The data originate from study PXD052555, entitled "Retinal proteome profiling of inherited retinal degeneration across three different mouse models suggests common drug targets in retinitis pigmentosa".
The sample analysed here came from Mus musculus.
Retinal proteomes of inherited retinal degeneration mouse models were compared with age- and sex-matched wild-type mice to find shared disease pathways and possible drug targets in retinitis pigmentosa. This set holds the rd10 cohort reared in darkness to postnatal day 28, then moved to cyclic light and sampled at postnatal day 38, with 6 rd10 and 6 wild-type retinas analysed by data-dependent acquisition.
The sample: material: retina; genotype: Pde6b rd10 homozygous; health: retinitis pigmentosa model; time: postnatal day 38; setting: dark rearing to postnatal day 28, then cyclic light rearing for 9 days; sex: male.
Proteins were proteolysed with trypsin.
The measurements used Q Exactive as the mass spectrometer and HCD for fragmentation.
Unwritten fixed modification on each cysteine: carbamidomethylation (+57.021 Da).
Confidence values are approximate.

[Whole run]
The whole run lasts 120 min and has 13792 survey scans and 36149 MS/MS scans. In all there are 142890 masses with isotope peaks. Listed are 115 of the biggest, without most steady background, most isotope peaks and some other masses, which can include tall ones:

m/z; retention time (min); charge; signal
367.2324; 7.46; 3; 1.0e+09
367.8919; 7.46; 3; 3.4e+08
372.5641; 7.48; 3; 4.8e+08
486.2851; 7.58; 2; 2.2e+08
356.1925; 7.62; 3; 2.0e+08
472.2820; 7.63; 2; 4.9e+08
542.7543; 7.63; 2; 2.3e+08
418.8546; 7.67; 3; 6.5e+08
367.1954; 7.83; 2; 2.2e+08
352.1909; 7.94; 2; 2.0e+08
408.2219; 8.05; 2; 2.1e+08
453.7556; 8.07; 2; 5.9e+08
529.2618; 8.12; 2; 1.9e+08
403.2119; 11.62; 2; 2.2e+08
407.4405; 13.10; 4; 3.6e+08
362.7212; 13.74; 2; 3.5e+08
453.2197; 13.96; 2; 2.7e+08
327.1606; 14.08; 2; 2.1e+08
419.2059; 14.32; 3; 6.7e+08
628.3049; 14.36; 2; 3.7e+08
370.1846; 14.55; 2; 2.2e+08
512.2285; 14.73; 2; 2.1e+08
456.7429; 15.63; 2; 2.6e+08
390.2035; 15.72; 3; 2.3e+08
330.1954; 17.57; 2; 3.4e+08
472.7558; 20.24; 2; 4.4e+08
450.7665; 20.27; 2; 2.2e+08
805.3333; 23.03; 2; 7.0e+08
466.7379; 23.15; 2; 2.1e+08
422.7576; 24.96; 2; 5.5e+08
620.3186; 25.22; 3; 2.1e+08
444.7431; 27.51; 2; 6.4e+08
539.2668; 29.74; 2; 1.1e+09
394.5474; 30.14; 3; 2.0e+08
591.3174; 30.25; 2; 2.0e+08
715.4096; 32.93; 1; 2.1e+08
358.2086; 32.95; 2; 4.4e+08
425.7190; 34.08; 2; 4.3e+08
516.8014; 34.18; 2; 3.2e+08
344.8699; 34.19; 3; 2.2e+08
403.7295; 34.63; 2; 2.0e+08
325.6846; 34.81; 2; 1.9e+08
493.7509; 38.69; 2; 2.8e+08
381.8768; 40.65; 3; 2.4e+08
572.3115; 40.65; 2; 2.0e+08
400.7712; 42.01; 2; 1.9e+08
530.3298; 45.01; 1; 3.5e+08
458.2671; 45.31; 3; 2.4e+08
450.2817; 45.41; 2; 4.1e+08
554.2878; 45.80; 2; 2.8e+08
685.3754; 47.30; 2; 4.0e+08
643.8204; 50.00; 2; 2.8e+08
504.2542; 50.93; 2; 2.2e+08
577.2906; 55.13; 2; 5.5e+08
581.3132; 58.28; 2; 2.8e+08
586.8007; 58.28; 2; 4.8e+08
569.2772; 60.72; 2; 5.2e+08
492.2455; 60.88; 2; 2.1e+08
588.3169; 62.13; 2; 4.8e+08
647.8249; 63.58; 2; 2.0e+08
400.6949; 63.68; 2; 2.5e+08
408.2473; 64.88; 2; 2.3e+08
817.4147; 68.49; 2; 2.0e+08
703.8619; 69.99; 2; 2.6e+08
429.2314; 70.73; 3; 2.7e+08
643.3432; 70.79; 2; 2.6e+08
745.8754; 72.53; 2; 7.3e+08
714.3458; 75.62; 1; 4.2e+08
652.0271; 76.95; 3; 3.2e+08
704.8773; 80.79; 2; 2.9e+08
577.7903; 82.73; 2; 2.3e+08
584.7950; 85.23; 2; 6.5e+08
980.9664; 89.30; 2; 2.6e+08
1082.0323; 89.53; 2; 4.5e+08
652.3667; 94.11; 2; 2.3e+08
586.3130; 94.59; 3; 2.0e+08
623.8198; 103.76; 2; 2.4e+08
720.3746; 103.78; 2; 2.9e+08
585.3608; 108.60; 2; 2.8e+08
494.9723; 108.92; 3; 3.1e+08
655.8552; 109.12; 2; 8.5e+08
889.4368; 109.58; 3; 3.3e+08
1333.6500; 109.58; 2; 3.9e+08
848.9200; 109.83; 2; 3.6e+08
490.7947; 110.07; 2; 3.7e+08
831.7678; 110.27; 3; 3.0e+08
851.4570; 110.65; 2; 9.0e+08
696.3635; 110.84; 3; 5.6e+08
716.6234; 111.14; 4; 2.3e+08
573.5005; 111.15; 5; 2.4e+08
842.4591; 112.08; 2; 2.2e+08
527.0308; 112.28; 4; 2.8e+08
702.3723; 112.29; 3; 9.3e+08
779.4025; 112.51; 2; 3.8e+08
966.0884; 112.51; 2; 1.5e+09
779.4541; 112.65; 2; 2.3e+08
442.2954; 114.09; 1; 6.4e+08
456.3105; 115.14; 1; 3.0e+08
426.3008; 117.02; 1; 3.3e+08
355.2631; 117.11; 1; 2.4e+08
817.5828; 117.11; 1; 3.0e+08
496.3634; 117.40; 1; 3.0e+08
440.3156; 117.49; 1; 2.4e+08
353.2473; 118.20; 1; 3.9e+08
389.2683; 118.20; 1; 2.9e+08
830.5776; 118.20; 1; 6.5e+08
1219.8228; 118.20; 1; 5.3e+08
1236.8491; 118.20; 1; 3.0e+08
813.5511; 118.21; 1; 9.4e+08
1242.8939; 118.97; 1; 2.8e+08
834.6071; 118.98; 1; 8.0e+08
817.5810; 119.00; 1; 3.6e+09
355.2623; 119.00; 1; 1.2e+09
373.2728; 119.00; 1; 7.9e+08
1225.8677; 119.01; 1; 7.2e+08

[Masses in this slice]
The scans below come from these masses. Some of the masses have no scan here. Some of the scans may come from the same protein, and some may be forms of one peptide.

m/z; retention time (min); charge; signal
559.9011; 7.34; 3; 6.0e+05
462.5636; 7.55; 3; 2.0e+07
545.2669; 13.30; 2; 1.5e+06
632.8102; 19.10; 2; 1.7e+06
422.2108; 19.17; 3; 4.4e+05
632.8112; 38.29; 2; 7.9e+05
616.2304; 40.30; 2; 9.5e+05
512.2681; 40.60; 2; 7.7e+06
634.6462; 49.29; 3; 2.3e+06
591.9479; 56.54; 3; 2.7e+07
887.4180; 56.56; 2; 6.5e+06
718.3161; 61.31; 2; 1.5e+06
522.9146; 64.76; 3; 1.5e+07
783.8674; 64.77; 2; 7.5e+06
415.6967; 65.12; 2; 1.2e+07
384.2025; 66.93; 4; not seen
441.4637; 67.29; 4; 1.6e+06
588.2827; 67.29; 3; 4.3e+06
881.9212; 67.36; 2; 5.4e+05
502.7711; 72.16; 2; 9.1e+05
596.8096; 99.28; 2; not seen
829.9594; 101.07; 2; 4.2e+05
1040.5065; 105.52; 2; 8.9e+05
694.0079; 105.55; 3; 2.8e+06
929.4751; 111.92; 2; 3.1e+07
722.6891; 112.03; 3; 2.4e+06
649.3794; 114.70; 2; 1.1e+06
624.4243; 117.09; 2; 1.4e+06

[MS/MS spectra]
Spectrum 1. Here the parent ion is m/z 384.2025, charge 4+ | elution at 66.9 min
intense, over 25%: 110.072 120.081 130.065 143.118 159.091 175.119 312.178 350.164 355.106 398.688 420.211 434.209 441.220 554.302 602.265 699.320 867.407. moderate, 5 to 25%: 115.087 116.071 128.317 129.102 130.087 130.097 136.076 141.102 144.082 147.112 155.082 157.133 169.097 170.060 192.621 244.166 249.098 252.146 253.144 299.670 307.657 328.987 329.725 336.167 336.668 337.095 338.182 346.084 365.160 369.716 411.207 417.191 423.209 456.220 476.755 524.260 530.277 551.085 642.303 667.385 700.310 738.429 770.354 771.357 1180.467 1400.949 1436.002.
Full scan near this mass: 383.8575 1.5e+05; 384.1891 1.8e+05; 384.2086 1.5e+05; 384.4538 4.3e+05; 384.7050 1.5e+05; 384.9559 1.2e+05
Proposed sequence: PSRDWGPALLEHR
Assignment confidence: 99%
Peak labels: 110.072 [immonium H], 141.102 [internal PA-CO], 155.082 [internal GP], 159.091 [immonium W], 169.097 [internal PA], 175.119 [y1], 312.178 [y2], 338.182 [y11^4], 350.164 [b6^2], 369.716 [y6^2], 398.688 [b7^2], 423.209 [y3-H2O], 434.209 [b8^2], 441.220 [y3], 456.220 [b4], 554.302 [y4], 642.303 [b5], 667.385 [y5], 699.320 [b6], 738.429 [y6], 867.407 [b8]

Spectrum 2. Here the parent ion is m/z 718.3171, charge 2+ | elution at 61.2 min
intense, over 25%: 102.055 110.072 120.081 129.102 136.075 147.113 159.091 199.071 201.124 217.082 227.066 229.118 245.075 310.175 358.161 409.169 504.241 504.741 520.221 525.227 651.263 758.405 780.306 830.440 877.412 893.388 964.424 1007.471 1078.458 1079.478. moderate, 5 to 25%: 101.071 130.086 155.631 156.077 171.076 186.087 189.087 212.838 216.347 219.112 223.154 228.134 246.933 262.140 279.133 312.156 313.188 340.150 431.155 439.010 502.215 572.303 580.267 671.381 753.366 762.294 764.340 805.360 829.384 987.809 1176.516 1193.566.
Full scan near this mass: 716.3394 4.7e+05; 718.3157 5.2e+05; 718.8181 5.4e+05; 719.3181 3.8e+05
Proposed sequence: EDINAIEMEEDK
Assignment confidence: 99%
Peak labels: 102.055 [a1], 129.102 [y1-H2O], 130.086 [y1-NH3], 147.113 [y1], 217.082 [a2], 227.066 [b2-H2O], 245.075 [b2], 262.140 [y2], 340.150 [b3-H2O], 358.161 [b3], 502.215 [y4-H2O], 520.221 [y4], 525.227 [b5-H2O], 651.263 [y5], 762.294 [y6-H2O], 780.306 [y6], 893.388 [y7], 964.424 [y8], 1078.458 [y9]

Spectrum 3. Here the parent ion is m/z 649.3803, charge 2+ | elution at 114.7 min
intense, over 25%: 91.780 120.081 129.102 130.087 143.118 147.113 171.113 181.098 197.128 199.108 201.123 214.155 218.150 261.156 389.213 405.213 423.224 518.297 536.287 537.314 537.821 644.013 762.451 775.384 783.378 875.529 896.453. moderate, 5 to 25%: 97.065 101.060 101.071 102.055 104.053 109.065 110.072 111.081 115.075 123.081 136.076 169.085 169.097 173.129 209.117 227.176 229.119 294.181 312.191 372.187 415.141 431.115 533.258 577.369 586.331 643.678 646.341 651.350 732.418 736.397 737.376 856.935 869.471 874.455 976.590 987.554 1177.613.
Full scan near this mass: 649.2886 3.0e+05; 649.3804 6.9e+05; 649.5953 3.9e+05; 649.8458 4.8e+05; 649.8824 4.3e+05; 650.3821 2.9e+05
Proposed sequence: [Gln->pyro-Glu]-QLPTLILFQGGK
Assignment confidence: 99%
Peak labels: 101.071 [immonium Q], 120.081 [immonium F], 129.102 [y1-H2O], 130.087 [y1-NH3], 147.113 [y1], 197.128 [a2], 261.156 [y3], 294.181 [a3], 312.191 [internal LPT], 372.187 [y4-NH3], 389.213 [y4], 405.213 [b4-H2O], 423.224 [b4], 518.297 [b5-H2O], 536.287 [y5], 537.314 [y10^2], 762.451 [y7], 875.529 [y8], 976.590 [y9]

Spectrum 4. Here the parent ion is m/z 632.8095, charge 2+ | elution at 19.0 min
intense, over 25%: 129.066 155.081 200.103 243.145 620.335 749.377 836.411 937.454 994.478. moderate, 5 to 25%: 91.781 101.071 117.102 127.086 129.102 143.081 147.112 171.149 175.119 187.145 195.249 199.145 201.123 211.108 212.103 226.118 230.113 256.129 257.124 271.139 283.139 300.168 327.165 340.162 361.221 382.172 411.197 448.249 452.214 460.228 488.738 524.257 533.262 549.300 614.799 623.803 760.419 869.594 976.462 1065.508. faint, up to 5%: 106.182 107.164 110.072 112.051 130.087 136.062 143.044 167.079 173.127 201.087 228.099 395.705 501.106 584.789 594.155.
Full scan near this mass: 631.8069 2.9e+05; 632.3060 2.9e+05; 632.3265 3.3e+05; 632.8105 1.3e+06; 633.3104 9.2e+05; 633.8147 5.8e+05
Proposed sequence: AGAAGTSEATSSVR
Assignment confidence: 99%
Peak labels: 101.071 [a2], 129.066 [b2], 143.081 [internal AA], 175.119 [y1], 200.103 [b3], 201.087 [internal EA], 212.103 [internal AGT-H2O], 230.113 [internal AGT], 243.145 [a4], 257.124 [internal GAAG], 271.139 [b4], 361.221 [y3], 411.197 [b6-H2O], 448.249 [y4], 460.228 [y9-H2O^2], 488.738 [y10-H2O^2], 524.257 [y11-H2O^2], 533.262 [y11^2], 549.300 [y5], 620.335 [y6], 623.803 [prec-H2O^2], 749.377 [y7], 836.411 [y8], 937.454 [y9], 976.462 [y10-H2O], 994.478 [y10], 1065.508 [y11]

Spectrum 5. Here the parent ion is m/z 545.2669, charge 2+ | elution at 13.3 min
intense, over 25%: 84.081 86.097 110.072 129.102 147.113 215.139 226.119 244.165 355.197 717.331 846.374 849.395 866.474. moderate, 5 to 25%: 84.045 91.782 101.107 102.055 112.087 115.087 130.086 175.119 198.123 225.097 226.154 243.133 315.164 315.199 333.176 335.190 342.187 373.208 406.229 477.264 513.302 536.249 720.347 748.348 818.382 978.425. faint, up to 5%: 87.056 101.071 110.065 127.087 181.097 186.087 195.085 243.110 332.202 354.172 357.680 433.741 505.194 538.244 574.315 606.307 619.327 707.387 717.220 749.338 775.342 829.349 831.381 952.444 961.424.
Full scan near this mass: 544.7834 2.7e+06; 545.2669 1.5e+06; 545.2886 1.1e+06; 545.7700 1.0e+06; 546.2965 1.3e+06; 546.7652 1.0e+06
Proposed sequence: ANRPYDEPK
Assignment confidence: 90%
Peak labels: 84.045 [immonium E-H2O], 84.081 [immonium K-NH3], 87.056 [immonium N], 101.107 [immonium K], 102.055 [immonium E], 112.087 [immonium R-NH3], 129.102 [y1-H2O], 130.086 [y1-NH3], 147.113 [y1], 186.087 [b2], 226.154 [y2-H2O], 244.165 [y2], 342.187 [b3], 355.197 [y3-H2O], 373.208 [y3], 505.194 [internal PYDE], 717.331 [b6], 748.348 [y6], 818.382 [a7], 829.349 [b7-NH3], 846.374 [b7]

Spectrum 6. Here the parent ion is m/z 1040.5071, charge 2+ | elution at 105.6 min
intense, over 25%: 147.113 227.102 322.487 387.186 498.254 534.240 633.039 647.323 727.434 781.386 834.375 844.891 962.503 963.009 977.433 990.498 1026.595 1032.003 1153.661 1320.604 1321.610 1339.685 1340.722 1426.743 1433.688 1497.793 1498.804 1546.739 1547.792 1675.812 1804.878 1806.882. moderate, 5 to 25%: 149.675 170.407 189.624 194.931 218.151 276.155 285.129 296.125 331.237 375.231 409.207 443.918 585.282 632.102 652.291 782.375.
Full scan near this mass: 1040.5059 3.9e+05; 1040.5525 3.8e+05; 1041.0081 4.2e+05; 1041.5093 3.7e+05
Proposed sequence: RFEETGQELTELLEEEK
Assignment confidence: 99%
Peak labels: 147.113 [y1], 276.155 [y2], 387.186 [y3-H2O], 534.240 [y4], 647.323 [y5], 652.291 [b11-NH3^2], 977.433 [b8], 990.498 [y8], 1320.604 [b11], 1321.610 [b11 isotope], 1433.688 [b12], 1675.812 [b14]
Probable second peptide in the scan: GVPESLASGEGAGAGLPALDLAK/2 at m/z 1040.55, with 218.151 [y2], 727.434 [y7], 1153.661 [y13], 1426.743 [y16], 1497.793 [y17]

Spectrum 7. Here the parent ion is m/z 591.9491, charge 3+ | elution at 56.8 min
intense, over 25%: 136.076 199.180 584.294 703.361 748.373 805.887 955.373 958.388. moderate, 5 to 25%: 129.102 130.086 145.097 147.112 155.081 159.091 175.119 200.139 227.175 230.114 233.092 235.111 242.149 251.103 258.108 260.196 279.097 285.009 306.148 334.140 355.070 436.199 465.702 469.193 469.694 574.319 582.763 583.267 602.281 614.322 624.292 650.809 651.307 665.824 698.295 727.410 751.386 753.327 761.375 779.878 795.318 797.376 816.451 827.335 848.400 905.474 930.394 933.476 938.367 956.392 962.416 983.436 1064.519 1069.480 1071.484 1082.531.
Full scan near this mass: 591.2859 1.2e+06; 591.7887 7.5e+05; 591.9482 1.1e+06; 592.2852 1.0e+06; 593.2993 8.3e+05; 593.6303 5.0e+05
Proposed sequence: YDTDRSGYIEANELK
Assignment confidence: 99%
Peak labels: 129.102 [y1-H2O], 130.086 [y1-NH3], 136.076 [immonium Y], 147.112 [y1], 251.103 [a2], 260.196 [y2], 279.097 [b2], 574.319 [y5], 703.361 [y6], 748.373 [y13^2], 795.318 [b7], 797.376 [y14-NH3^2], 805.887 [y14^2], 816.451 [y7], 930.394 [a8], 958.388 [b8]

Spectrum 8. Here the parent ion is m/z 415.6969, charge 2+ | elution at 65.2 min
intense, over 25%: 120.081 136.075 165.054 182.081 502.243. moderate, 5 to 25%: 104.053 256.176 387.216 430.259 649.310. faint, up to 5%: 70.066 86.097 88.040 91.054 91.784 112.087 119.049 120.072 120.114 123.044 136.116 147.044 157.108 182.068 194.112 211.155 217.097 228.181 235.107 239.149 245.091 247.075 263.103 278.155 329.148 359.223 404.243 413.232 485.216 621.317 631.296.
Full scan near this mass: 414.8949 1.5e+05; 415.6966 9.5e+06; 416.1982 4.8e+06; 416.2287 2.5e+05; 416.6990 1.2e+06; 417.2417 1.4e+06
Proposed sequence: AQEM[Oxidation]AHK
Assignment confidence: 45%
Peak labels: 104.053 [immonium M], 329.148 [b3], 485.216 [y4-NH3], 502.243 [y4], 631.296 [y5]

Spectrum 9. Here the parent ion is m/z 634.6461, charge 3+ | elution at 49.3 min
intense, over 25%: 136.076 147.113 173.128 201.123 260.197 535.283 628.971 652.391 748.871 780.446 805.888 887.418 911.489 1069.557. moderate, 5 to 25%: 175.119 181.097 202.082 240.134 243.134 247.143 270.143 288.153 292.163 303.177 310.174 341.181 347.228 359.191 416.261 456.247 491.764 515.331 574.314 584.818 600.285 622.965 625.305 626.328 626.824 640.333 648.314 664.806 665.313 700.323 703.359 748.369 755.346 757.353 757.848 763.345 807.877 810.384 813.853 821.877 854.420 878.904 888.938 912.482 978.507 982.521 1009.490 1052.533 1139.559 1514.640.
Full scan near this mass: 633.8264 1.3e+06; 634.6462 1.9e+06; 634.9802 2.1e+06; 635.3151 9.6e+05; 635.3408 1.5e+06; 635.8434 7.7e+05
Compared with scan 7, this peptide measures about 128.09 Da heavier. Recurring here: that scan's y1, y2, y5, y6, y13^2 and y14^2.
Proposed sequence: KYDTDRSGYIEANELK
Assignment confidence: 99%
Peak labels: 136.076 [immonium Y], 147.113 [y1], 260.197 [y2], 292.163 [b2], 574.314 [y5], 600.285 [b10^2], 628.971 [prec-NH3^3], 640.333 [y11^2], 664.806 [b11^2], 665.313 [b11^2 isotope], 700.323 [b12^2], 703.359 [y6], 748.369 [y13^2], 748.871 [y13^2 isotope], 757.353 [b13^2], 757.848 [b13^2 isotope], 805.888 [y14^2], 821.877 [b14^2], 878.904 [y15-NH3^2], 887.418 [y15^2]
Probable second peptide in the scan: TVSAMQHVLQR/2 at m/z 635.34, with 175.119 [y1], 201.123 [b2], 288.153 [b3], 303.177 [y2], 359.191 [b4], 416.261 [y3], 515.331 [y4], 652.391 [y5], 755.346 [b7], 780.446 [y6], 854.420 [b8], 911.489 [y7], 982.521 [y8], 1069.557 [y9]

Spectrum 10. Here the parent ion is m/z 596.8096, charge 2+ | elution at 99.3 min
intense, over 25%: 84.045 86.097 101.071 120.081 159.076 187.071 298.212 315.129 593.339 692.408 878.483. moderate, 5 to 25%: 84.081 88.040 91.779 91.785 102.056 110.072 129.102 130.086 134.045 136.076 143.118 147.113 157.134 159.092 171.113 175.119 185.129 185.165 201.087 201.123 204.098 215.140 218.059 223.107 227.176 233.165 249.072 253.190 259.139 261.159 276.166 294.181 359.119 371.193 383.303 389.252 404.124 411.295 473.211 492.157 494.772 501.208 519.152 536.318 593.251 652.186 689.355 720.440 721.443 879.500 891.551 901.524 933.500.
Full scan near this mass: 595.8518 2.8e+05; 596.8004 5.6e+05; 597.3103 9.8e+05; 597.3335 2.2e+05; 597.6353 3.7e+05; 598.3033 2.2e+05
Proposed sequence: DAQWVGFITR
Assignment confidence: 99%
Peak labels: 84.045 [immonium Q-NH3], 86.097 [immonium L/I], 88.040 [a1], 101.071 [immonium Q], 120.081 [immonium F], 159.076 [a2], 159.092 [immonium W], 175.119 [y1], 187.071 [b2], 215.140 [internal IT], 233.165 [internal FI-CO], 259.139 [y2-NH3], 261.159 [internal FI], 276.166 [y2], 315.129 [b3], 389.252 [y3], 473.211 [a4], 494.772 [y8-H2O^2], 501.208 [b4], 536.318 [y4], 593.339 [y5], 692.408 [y6], 878.483 [y7]

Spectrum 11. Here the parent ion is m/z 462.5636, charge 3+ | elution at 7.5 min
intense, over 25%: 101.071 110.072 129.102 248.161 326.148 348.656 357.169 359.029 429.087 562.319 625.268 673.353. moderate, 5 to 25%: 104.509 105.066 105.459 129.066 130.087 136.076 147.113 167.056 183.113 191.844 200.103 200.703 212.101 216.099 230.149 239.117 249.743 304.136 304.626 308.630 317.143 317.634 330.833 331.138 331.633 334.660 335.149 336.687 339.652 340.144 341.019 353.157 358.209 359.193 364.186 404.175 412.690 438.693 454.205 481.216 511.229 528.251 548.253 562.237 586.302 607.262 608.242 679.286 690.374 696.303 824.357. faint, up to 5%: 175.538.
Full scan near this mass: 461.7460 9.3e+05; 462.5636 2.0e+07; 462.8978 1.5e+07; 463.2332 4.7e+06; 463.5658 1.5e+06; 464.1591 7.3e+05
Proposed sequence: SQHTGNAQVSQTK
Assignment confidence: 99%
Peak labels: 101.071 [immonium Q], 110.072 [immonium H], 129.102 [y1-H2O], 130.087 [y1-NH3], 147.113 [y1], 200.103 [internal AQ], 216.099 [b2], 230.149 [y2-H2O], 248.161 [y2], 304.136 [b6-H2O^2], 304.626 [b6-NH3^2], 317.143 [internal SQT], 335.149 [b3-H2O], 336.687 [y6-H2O^2], 339.652 [b7-H2O^2], 340.144 [b7-NH3^2], 348.656 [b7^2], 353.157 [b3], 358.209 [y3-H2O], 359.193 [y3-NH3], 404.175 [b8-NH3^2], 412.690 [b8^2], 454.205 [b4], 511.229 [b5], 562.319 [y5], 607.262 [b6-H2O], 608.242 [b6-NH3], 625.268 [b6], 673.353 [y6-NH3], 679.286 [b7-NH3], 690.374 [y6], 696.303 [b7], 824.357 [b8]

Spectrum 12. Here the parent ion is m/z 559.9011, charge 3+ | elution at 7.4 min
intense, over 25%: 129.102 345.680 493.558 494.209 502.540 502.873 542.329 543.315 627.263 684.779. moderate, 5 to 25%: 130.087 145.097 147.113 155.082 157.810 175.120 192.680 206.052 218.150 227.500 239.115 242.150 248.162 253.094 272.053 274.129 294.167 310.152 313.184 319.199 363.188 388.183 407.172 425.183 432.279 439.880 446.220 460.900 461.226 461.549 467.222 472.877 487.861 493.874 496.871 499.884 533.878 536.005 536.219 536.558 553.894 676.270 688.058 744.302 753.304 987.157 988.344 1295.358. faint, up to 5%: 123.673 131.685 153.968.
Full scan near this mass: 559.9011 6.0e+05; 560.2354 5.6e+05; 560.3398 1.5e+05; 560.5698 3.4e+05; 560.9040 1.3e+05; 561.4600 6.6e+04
Proposed sequence: ATHDGSSCGDDRNSAK
Assignment confidence: 90%
Peak labels: 129.102 [y1-H2O], 130.087 [y1-NH3], 145.097 [a2], 147.113 [y1], 155.082 [b2-H2O], 218.150 [y2], 310.152 [b3], 345.680 [y6^2], 407.172 [b4-H2O], 425.183 [b4], 502.540 [y14^3], 502.873 [y14^3 isotope], 536.219 [y15^3], 536.558 [y15^3 isotope], 553.894 [prec-H2O^3], 627.263 [y12^2], 676.270 [y13-NH3^2], 684.779 [y13^2], 744.302 [y14-H2O^2], 753.304 [y14^2], 988.344 [b10]

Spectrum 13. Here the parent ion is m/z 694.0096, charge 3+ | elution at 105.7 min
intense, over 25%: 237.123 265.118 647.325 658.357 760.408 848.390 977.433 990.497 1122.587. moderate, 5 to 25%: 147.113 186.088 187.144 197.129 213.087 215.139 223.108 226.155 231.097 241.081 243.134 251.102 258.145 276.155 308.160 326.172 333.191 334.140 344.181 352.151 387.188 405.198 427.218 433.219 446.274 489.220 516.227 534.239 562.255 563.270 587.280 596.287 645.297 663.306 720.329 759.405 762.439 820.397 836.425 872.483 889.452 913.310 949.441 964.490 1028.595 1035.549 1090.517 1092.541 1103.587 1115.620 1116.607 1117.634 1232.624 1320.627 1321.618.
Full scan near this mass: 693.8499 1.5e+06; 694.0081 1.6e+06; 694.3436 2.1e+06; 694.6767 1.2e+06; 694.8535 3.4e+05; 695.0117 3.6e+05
The same neutral mass as scan 6, at another charge and at about the same time. Shared peaks include that scan's b8, y1, y2, y4, y5 and y8.
Proposed sequence: RFEETGQELTELLEEEK
Assignment confidence: 99%
Peak labels: 147.113 [y1], 186.088 [internal GQ], 187.144 [internal LT-CO], 197.129 [internal LT-H2O], 213.087 [internal ET-H2O], 215.139 [internal LT], 231.097 [internal ET], 243.134 [internal EL], 258.145 [y2-H2O], 276.155 [y2], 326.172 [internal ELT-H2O], 344.181 [internal ELT], 387.188 [y3-H2O], 405.198 [y3], 433.219 [b3], 489.220 [b8^2], 516.227 [y4-H2O], 534.239 [y4], 587.280 [b10-H2O^2], 596.287 [b10^2], 645.297 [b5-H2O], 647.325 [y5], 663.306 [b5], 720.329 [b6], 760.408 [y6], 820.397 [a7], 848.390 [b7], 889.452 [y7], 949.441 [a8], 977.433 [b8], 990.497 [y8], 1090.517 [b9], 1103.587 [y9], 1232.624 [y10]

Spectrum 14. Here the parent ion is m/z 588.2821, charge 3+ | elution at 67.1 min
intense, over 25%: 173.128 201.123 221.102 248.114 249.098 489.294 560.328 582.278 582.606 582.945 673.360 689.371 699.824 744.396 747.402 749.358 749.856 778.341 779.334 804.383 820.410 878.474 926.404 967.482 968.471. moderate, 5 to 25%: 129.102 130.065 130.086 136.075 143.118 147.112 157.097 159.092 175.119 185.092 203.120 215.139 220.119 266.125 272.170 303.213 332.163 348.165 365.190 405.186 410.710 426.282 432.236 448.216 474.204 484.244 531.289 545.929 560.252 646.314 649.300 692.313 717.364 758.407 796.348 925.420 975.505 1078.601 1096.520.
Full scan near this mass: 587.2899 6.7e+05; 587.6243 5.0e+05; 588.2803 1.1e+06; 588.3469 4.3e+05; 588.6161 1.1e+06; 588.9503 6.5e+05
Proposed sequence: QHVGSSAEFMEAWRK
Assignment confidence: 99%
Peak labels: 129.102 [y1-H2O], 130.086 [y1-NH3], 147.112 [y1], 157.097 [internal VG], 159.092 [immonium W], 248.114 [b2-H2O], 249.098 [b2-NH3], 266.125 [b2], 303.213 [y2], 348.165 [b3-NH3], 365.190 [b3], 405.186 [b4-NH3], 410.710 [y6^2], 484.244 [y7^2], 489.294 [y3], 560.328 [y4], 582.278 [prec-H2O^3], 582.606 [prec-NH3^3], 582.945 [prec-NH3^3 isotope], 649.300 [b7-H2O], 689.371 [y5], 699.824 [y12^2], 749.358 [y13^2], 749.856 [y13^2 isotope], 778.341 [b8-H2O], 779.334 [b8-NH3], 796.348 [b8], 820.410 [y6], 925.420 [b9-H2O], 926.404 [b9-NH3], 967.482 [y7], 1096.520 [y8]
Probable second peptide in the scan: VRGLPWSCSADEVQR/3 at m/z 587.29, with 175.119 [y1], 426.282 [b4], 531.289 [y4], 646.314 [y5], 804.383 [y7]

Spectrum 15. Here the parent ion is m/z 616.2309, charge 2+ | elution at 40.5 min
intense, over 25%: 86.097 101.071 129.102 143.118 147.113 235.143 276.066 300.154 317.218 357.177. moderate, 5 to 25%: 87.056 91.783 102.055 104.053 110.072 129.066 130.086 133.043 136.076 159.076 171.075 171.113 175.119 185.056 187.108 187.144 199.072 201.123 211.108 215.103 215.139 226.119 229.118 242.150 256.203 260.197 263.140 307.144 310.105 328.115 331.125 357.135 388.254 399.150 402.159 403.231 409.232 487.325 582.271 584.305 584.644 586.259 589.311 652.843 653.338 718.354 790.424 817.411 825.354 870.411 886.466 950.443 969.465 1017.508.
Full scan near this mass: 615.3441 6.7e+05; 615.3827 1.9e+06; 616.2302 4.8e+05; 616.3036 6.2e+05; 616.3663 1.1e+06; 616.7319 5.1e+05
Proposed sequence: CDMDQFQCK
Assignment confidence: 99%
Peak labels: 101.071 [immonium Q], 104.053 [immonium M], 129.102 [y1-H2O], 130.086 [y1-NH3], 133.043 [a1], 147.113 [y1], 276.066 [b2], 307.144 [y2], 582.271 [y4], 825.354 [y6]

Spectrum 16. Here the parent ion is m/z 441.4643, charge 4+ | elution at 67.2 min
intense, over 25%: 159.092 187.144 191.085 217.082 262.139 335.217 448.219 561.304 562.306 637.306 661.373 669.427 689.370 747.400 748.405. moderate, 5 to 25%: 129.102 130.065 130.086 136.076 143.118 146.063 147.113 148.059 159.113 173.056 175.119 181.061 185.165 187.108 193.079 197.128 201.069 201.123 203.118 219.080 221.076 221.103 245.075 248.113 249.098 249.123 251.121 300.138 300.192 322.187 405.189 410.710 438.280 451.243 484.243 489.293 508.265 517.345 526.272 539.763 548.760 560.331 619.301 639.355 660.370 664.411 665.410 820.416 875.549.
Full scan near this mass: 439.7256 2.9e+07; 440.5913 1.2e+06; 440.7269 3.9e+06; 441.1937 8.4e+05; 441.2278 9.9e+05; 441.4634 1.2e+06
The same neutral mass as scan 14, in a different charge state and at about the same time. Recurring here: that scan's y1, y3, y4, y5, y6, y6^2 and y7^2.
Proposed sequence: QHVGSSAEFMEAWRK
Assignment confidence: 99%
Peak labels: 129.102 [y1-H2O], 130.086 [y1-NH3], 147.113 [y1], 159.092 [immonium W], 248.113 [b2-H2O], 249.098 [b2-NH3], 405.189 [b4-NH3], 410.710 [y6^2], 484.243 [y7^2], 489.293 [y3], 539.763 [y8-H2O^2], 548.760 [y8^2], 560.331 [y4], 689.370 [y5], 820.416 [y6]

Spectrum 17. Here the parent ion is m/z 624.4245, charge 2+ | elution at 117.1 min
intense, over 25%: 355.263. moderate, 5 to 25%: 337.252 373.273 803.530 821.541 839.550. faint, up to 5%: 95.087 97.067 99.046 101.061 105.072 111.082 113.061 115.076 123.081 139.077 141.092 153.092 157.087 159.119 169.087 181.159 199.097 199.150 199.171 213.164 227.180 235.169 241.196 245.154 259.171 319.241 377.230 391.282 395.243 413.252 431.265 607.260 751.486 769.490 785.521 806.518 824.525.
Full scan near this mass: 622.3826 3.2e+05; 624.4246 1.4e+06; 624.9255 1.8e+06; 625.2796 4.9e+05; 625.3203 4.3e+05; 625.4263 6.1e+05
Proposed sequence: unknown

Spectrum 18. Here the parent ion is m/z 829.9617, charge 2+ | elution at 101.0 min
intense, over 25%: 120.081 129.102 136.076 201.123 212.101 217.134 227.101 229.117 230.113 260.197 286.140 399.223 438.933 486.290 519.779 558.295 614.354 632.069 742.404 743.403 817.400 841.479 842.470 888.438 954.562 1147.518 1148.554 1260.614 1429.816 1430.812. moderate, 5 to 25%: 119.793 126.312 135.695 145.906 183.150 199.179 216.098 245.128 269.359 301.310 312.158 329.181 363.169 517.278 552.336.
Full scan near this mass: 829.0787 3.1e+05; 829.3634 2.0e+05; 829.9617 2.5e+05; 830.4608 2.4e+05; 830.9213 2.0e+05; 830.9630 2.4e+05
Proposed sequence: TQSFQLIVQGAPELK
Assignment confidence: 99%
Peak labels: 120.081 [immonium F], 129.102 [y1-H2O], 212.101 [b2-H2O], 230.113 [b2], 260.197 [y2], 363.169 [internal QSF], 486.290 [y4], 614.354 [y6], 742.404 [y7], 841.479 [y8], 954.562 [y9], 1429.816 [y13], 1430.812 [y13 isotope]

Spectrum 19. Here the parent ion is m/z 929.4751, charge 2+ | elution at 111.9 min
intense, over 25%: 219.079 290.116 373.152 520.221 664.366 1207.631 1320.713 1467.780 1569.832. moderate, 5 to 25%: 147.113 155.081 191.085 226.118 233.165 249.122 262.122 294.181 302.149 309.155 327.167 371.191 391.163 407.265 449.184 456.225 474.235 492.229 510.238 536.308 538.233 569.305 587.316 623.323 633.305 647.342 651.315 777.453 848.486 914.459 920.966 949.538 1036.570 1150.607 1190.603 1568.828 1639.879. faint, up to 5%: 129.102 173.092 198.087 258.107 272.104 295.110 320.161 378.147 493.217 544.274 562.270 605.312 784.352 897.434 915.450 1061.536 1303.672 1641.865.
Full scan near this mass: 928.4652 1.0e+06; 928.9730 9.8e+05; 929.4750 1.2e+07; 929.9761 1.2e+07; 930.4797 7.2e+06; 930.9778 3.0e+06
Proposed sequence: M[Oxidation]AATFIGNSTAIQELFK
Assignment confidence: 65%
Alternatives: MSATFIGNSTAIQELFK - 25%
Peak labels, assuming the first: 129.102 [y1-H2O], 147.113 [y1], 155.081 [b2-CH4SO], 173.092 [internal AT], 191.085 [a2], 219.079 [b2], 226.118 [b3-CH4SO], 249.122 [internal TF], 258.107 [internal QE], 262.122 [a3], 272.104 [b3-H2O], 290.116 [b3], 294.181 [y2], 302.149 [internal ATF-H2O], 320.161 [internal ATF], 327.167 [b4-CH4SO], 371.191 [internal IQE], 373.152 [b4-H2O], 391.163 [b4], 407.265 [y3], 474.235 [b5-CH4SO], 510.238 [a5], 520.221 [b5-H2O], 536.308 [y4], 538.233 [b5], 587.316 [b6-CH4SO], 623.323 [a6], 633.305 [b6-H2O], 647.342 [y5-NH3], 651.315 [b6], 664.366 [y5], 777.453 [y6], 848.486 [y7], 920.966 [prec-NH3^2], 949.538 [y8], 1036.570 [y9], 1150.607 [y10], 1190.603 [y11-NH3], 1207.631 [y11], 1320.713 [y12], 1467.780 [y13], 1568.828 [y14], 1569.832 [y14 isotope], 1639.879 [y15]

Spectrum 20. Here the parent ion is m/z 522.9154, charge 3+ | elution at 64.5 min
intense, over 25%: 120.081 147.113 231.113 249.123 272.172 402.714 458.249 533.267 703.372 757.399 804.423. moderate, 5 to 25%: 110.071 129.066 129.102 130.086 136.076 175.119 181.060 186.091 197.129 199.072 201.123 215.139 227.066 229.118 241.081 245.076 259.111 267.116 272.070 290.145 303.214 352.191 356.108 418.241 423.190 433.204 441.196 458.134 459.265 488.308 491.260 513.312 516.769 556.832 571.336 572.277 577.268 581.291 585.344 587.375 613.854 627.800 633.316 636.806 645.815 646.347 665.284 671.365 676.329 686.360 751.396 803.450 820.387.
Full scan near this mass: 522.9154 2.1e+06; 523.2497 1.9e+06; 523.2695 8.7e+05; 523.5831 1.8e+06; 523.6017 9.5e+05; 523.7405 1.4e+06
Proposed sequence: EFEEDLTGIDDRK
Assignment confidence: 99%
Peak labels: 120.081 [immonium F], 129.102 [y1-H2O], 130.086 [y1-NH3], 147.113 [y1], 197.129 [internal LT-H2O], 201.123 [internal DL-CO], 215.139 [internal LT], 227.066 [internal ED-H2O], 229.118 [internal DL], 245.076 [internal ED], 249.123 [a2], 259.111 [b2-H2O], 303.214 [y2], 352.191 [y6^2], 402.714 [y7^2], 418.241 [y3], 516.769 [y9^2], 533.267 [y4], 581.291 [y10^2], 636.806 [y11-H2O^2], 645.815 [y11^2], 646.347 [y5], 703.372 [y6], 804.423 [y7]

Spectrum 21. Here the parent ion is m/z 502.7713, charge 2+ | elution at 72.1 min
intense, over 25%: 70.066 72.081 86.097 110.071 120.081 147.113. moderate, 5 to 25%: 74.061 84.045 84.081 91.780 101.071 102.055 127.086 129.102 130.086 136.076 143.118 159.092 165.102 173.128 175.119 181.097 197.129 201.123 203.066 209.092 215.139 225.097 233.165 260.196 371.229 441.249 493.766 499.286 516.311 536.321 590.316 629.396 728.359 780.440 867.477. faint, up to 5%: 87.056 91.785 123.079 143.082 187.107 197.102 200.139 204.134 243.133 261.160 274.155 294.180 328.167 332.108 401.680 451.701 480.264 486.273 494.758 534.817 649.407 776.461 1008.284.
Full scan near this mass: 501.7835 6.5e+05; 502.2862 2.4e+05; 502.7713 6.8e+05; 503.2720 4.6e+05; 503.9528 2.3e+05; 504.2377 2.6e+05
Proposed sequence: HSMLTIFR
Assignment confidence: 99%
Peak labels: 74.061 [immonium T], 86.097 [immonium L/I], 110.071 [immonium H], 120.081 [immonium F], 175.119 [y1], 197.102 [a2], 197.129 [internal LT-H2O], 215.139 [internal LT], 225.097 [b2], 233.165 [internal IF-CO], 261.160 [internal IF], 493.766 [prec-H2O^2], 536.321 [y4], 649.407 [y5], 780.440 [y6], 867.477 [y7]

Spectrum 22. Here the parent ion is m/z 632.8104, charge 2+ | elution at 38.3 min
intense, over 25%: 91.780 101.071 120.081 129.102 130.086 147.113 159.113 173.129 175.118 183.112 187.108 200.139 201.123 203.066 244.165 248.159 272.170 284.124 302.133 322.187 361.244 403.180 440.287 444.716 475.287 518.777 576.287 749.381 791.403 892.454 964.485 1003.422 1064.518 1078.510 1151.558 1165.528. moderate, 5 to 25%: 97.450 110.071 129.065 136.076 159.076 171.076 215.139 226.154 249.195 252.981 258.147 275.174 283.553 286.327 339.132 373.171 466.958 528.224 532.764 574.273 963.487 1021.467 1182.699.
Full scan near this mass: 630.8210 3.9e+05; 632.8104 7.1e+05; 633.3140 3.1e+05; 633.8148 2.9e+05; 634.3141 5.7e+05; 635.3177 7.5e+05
Proposed sequence: VSDATGQMNLTK
Assignment confidence: 90%
Peak labels: 101.071 [immonium Q], 129.102 [y1-H2O], 130.086 [y1-NH3], 147.113 [y1], 159.113 [a2], 187.108 [b2], 248.159 [y2], 284.124 [b3-H2O], 302.133 [b3], 361.244 [y3], 373.171 [b4], 475.287 [y4], 574.273 [y11-H2O^2], 791.403 [y7], 892.454 [y8], 963.487 [y9], 1078.510 [y10]

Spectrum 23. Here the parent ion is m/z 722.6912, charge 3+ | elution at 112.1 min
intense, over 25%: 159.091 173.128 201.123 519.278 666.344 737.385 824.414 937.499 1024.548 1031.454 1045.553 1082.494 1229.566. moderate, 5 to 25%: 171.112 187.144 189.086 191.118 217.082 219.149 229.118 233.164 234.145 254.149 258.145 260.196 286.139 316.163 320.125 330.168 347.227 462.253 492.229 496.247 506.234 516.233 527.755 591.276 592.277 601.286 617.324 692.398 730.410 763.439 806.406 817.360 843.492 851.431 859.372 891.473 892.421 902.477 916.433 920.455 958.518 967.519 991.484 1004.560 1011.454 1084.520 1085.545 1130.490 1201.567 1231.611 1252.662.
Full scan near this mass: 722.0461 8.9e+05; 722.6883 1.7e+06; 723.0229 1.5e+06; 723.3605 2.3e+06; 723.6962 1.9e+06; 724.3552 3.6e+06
Proposed sequence: VASILHDDCAFLSAFGDLSK
Assignment confidence: 99%
Peak labels: 171.112 [b2], 173.128 [internal SI-CO], 201.123 [internal SI], 229.118 [internal DL], 234.145 [y2], 258.145 [b3], 286.139 [internal GDL], 320.125 [internal FGD], 347.227 [y3], 462.253 [y4], 492.229 [internal CAFL], 506.234 [b9^2], 519.278 [y5], 666.344 [y6], 737.385 [y7], 806.406 [y8-H2O], 824.414 [y8], 851.431 [b8], 937.499 [y9], 1011.454 [b9], 1082.494 [b10], 1201.567 [a11], 1229.566 [b11]

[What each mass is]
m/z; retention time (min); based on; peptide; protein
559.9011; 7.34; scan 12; ATHDGSSCGDDRNSAK; Lamp2
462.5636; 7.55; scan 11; SQHTGNAQVSQTK; Ddx1
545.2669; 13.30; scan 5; ANRPYDEPK; Calb2
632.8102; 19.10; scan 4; AGAAGTSEATSSVR; Bcam
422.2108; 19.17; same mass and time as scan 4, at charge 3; AGAAGTSEATSSVR; Bcam
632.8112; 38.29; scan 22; VSDATGQMNLTK; Capg
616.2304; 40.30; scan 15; CDMDQFQCK; Lrp1
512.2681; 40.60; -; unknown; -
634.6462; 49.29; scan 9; KYDTDRSGYIEANELK; Calb2
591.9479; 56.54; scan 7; YDTDRSGYIEANELK; Calb2
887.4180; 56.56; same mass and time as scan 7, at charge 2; YDTDRSGYIEANELK; Calb2
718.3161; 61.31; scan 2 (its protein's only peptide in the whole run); EDINAIEMEEDK; Rbm25 (rests on one peptide)
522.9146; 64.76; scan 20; EFEEDLTGIDDRK; Rbp1
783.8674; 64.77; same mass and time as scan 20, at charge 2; EFEEDLTGIDDRK; Rbp1
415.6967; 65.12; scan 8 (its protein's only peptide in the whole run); AQEM[Oxidation]AHK (only a guess); Zfp267, if the peptide is right (rests on one peptide)
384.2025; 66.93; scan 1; PSRDWGPALLEHR; Slc6a9
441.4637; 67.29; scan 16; QHVGSSAEFMEAWRK; Calb2
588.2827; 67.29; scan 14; QHVGSSAEFMEAWRK; Calb2
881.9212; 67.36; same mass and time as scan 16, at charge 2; QHVGSSAEFMEAWRK; Calb2
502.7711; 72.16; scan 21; HSMLTIFR; Agpat1
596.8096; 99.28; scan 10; DAQWVGFITR; Asah1
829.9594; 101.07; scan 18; TQSFQLIVQGAPELK; Bcam
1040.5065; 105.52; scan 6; RFEETGQELTELLEEEK; Arl3
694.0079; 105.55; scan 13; RFEETGQELTELLEEEK; Arl3
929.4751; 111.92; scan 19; M[Oxidation]AATFIGNSTAIQELFK (uncertain); Tubb4a, if the peptide is right
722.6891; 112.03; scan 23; VASILHDDCAFLSAFGDLSK; Erp44
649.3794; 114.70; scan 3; [Gln->pyro-Glu]-QLPTLILFQGGK; Tmx2
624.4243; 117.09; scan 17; unknown; -

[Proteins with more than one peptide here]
- Scans 4 and 18: 2 peptides of Basal cell adhesion molecule (Bcam, Q9R069). These scans cover residues 122-135 and 431-445 of its 622 residues.
- Scans 5, 7, 9, 14 and 16: 4 peptides of Calretinin (Calb2, Q08331). These scans cover residues 104-133 and 143-151 of its 271 residues.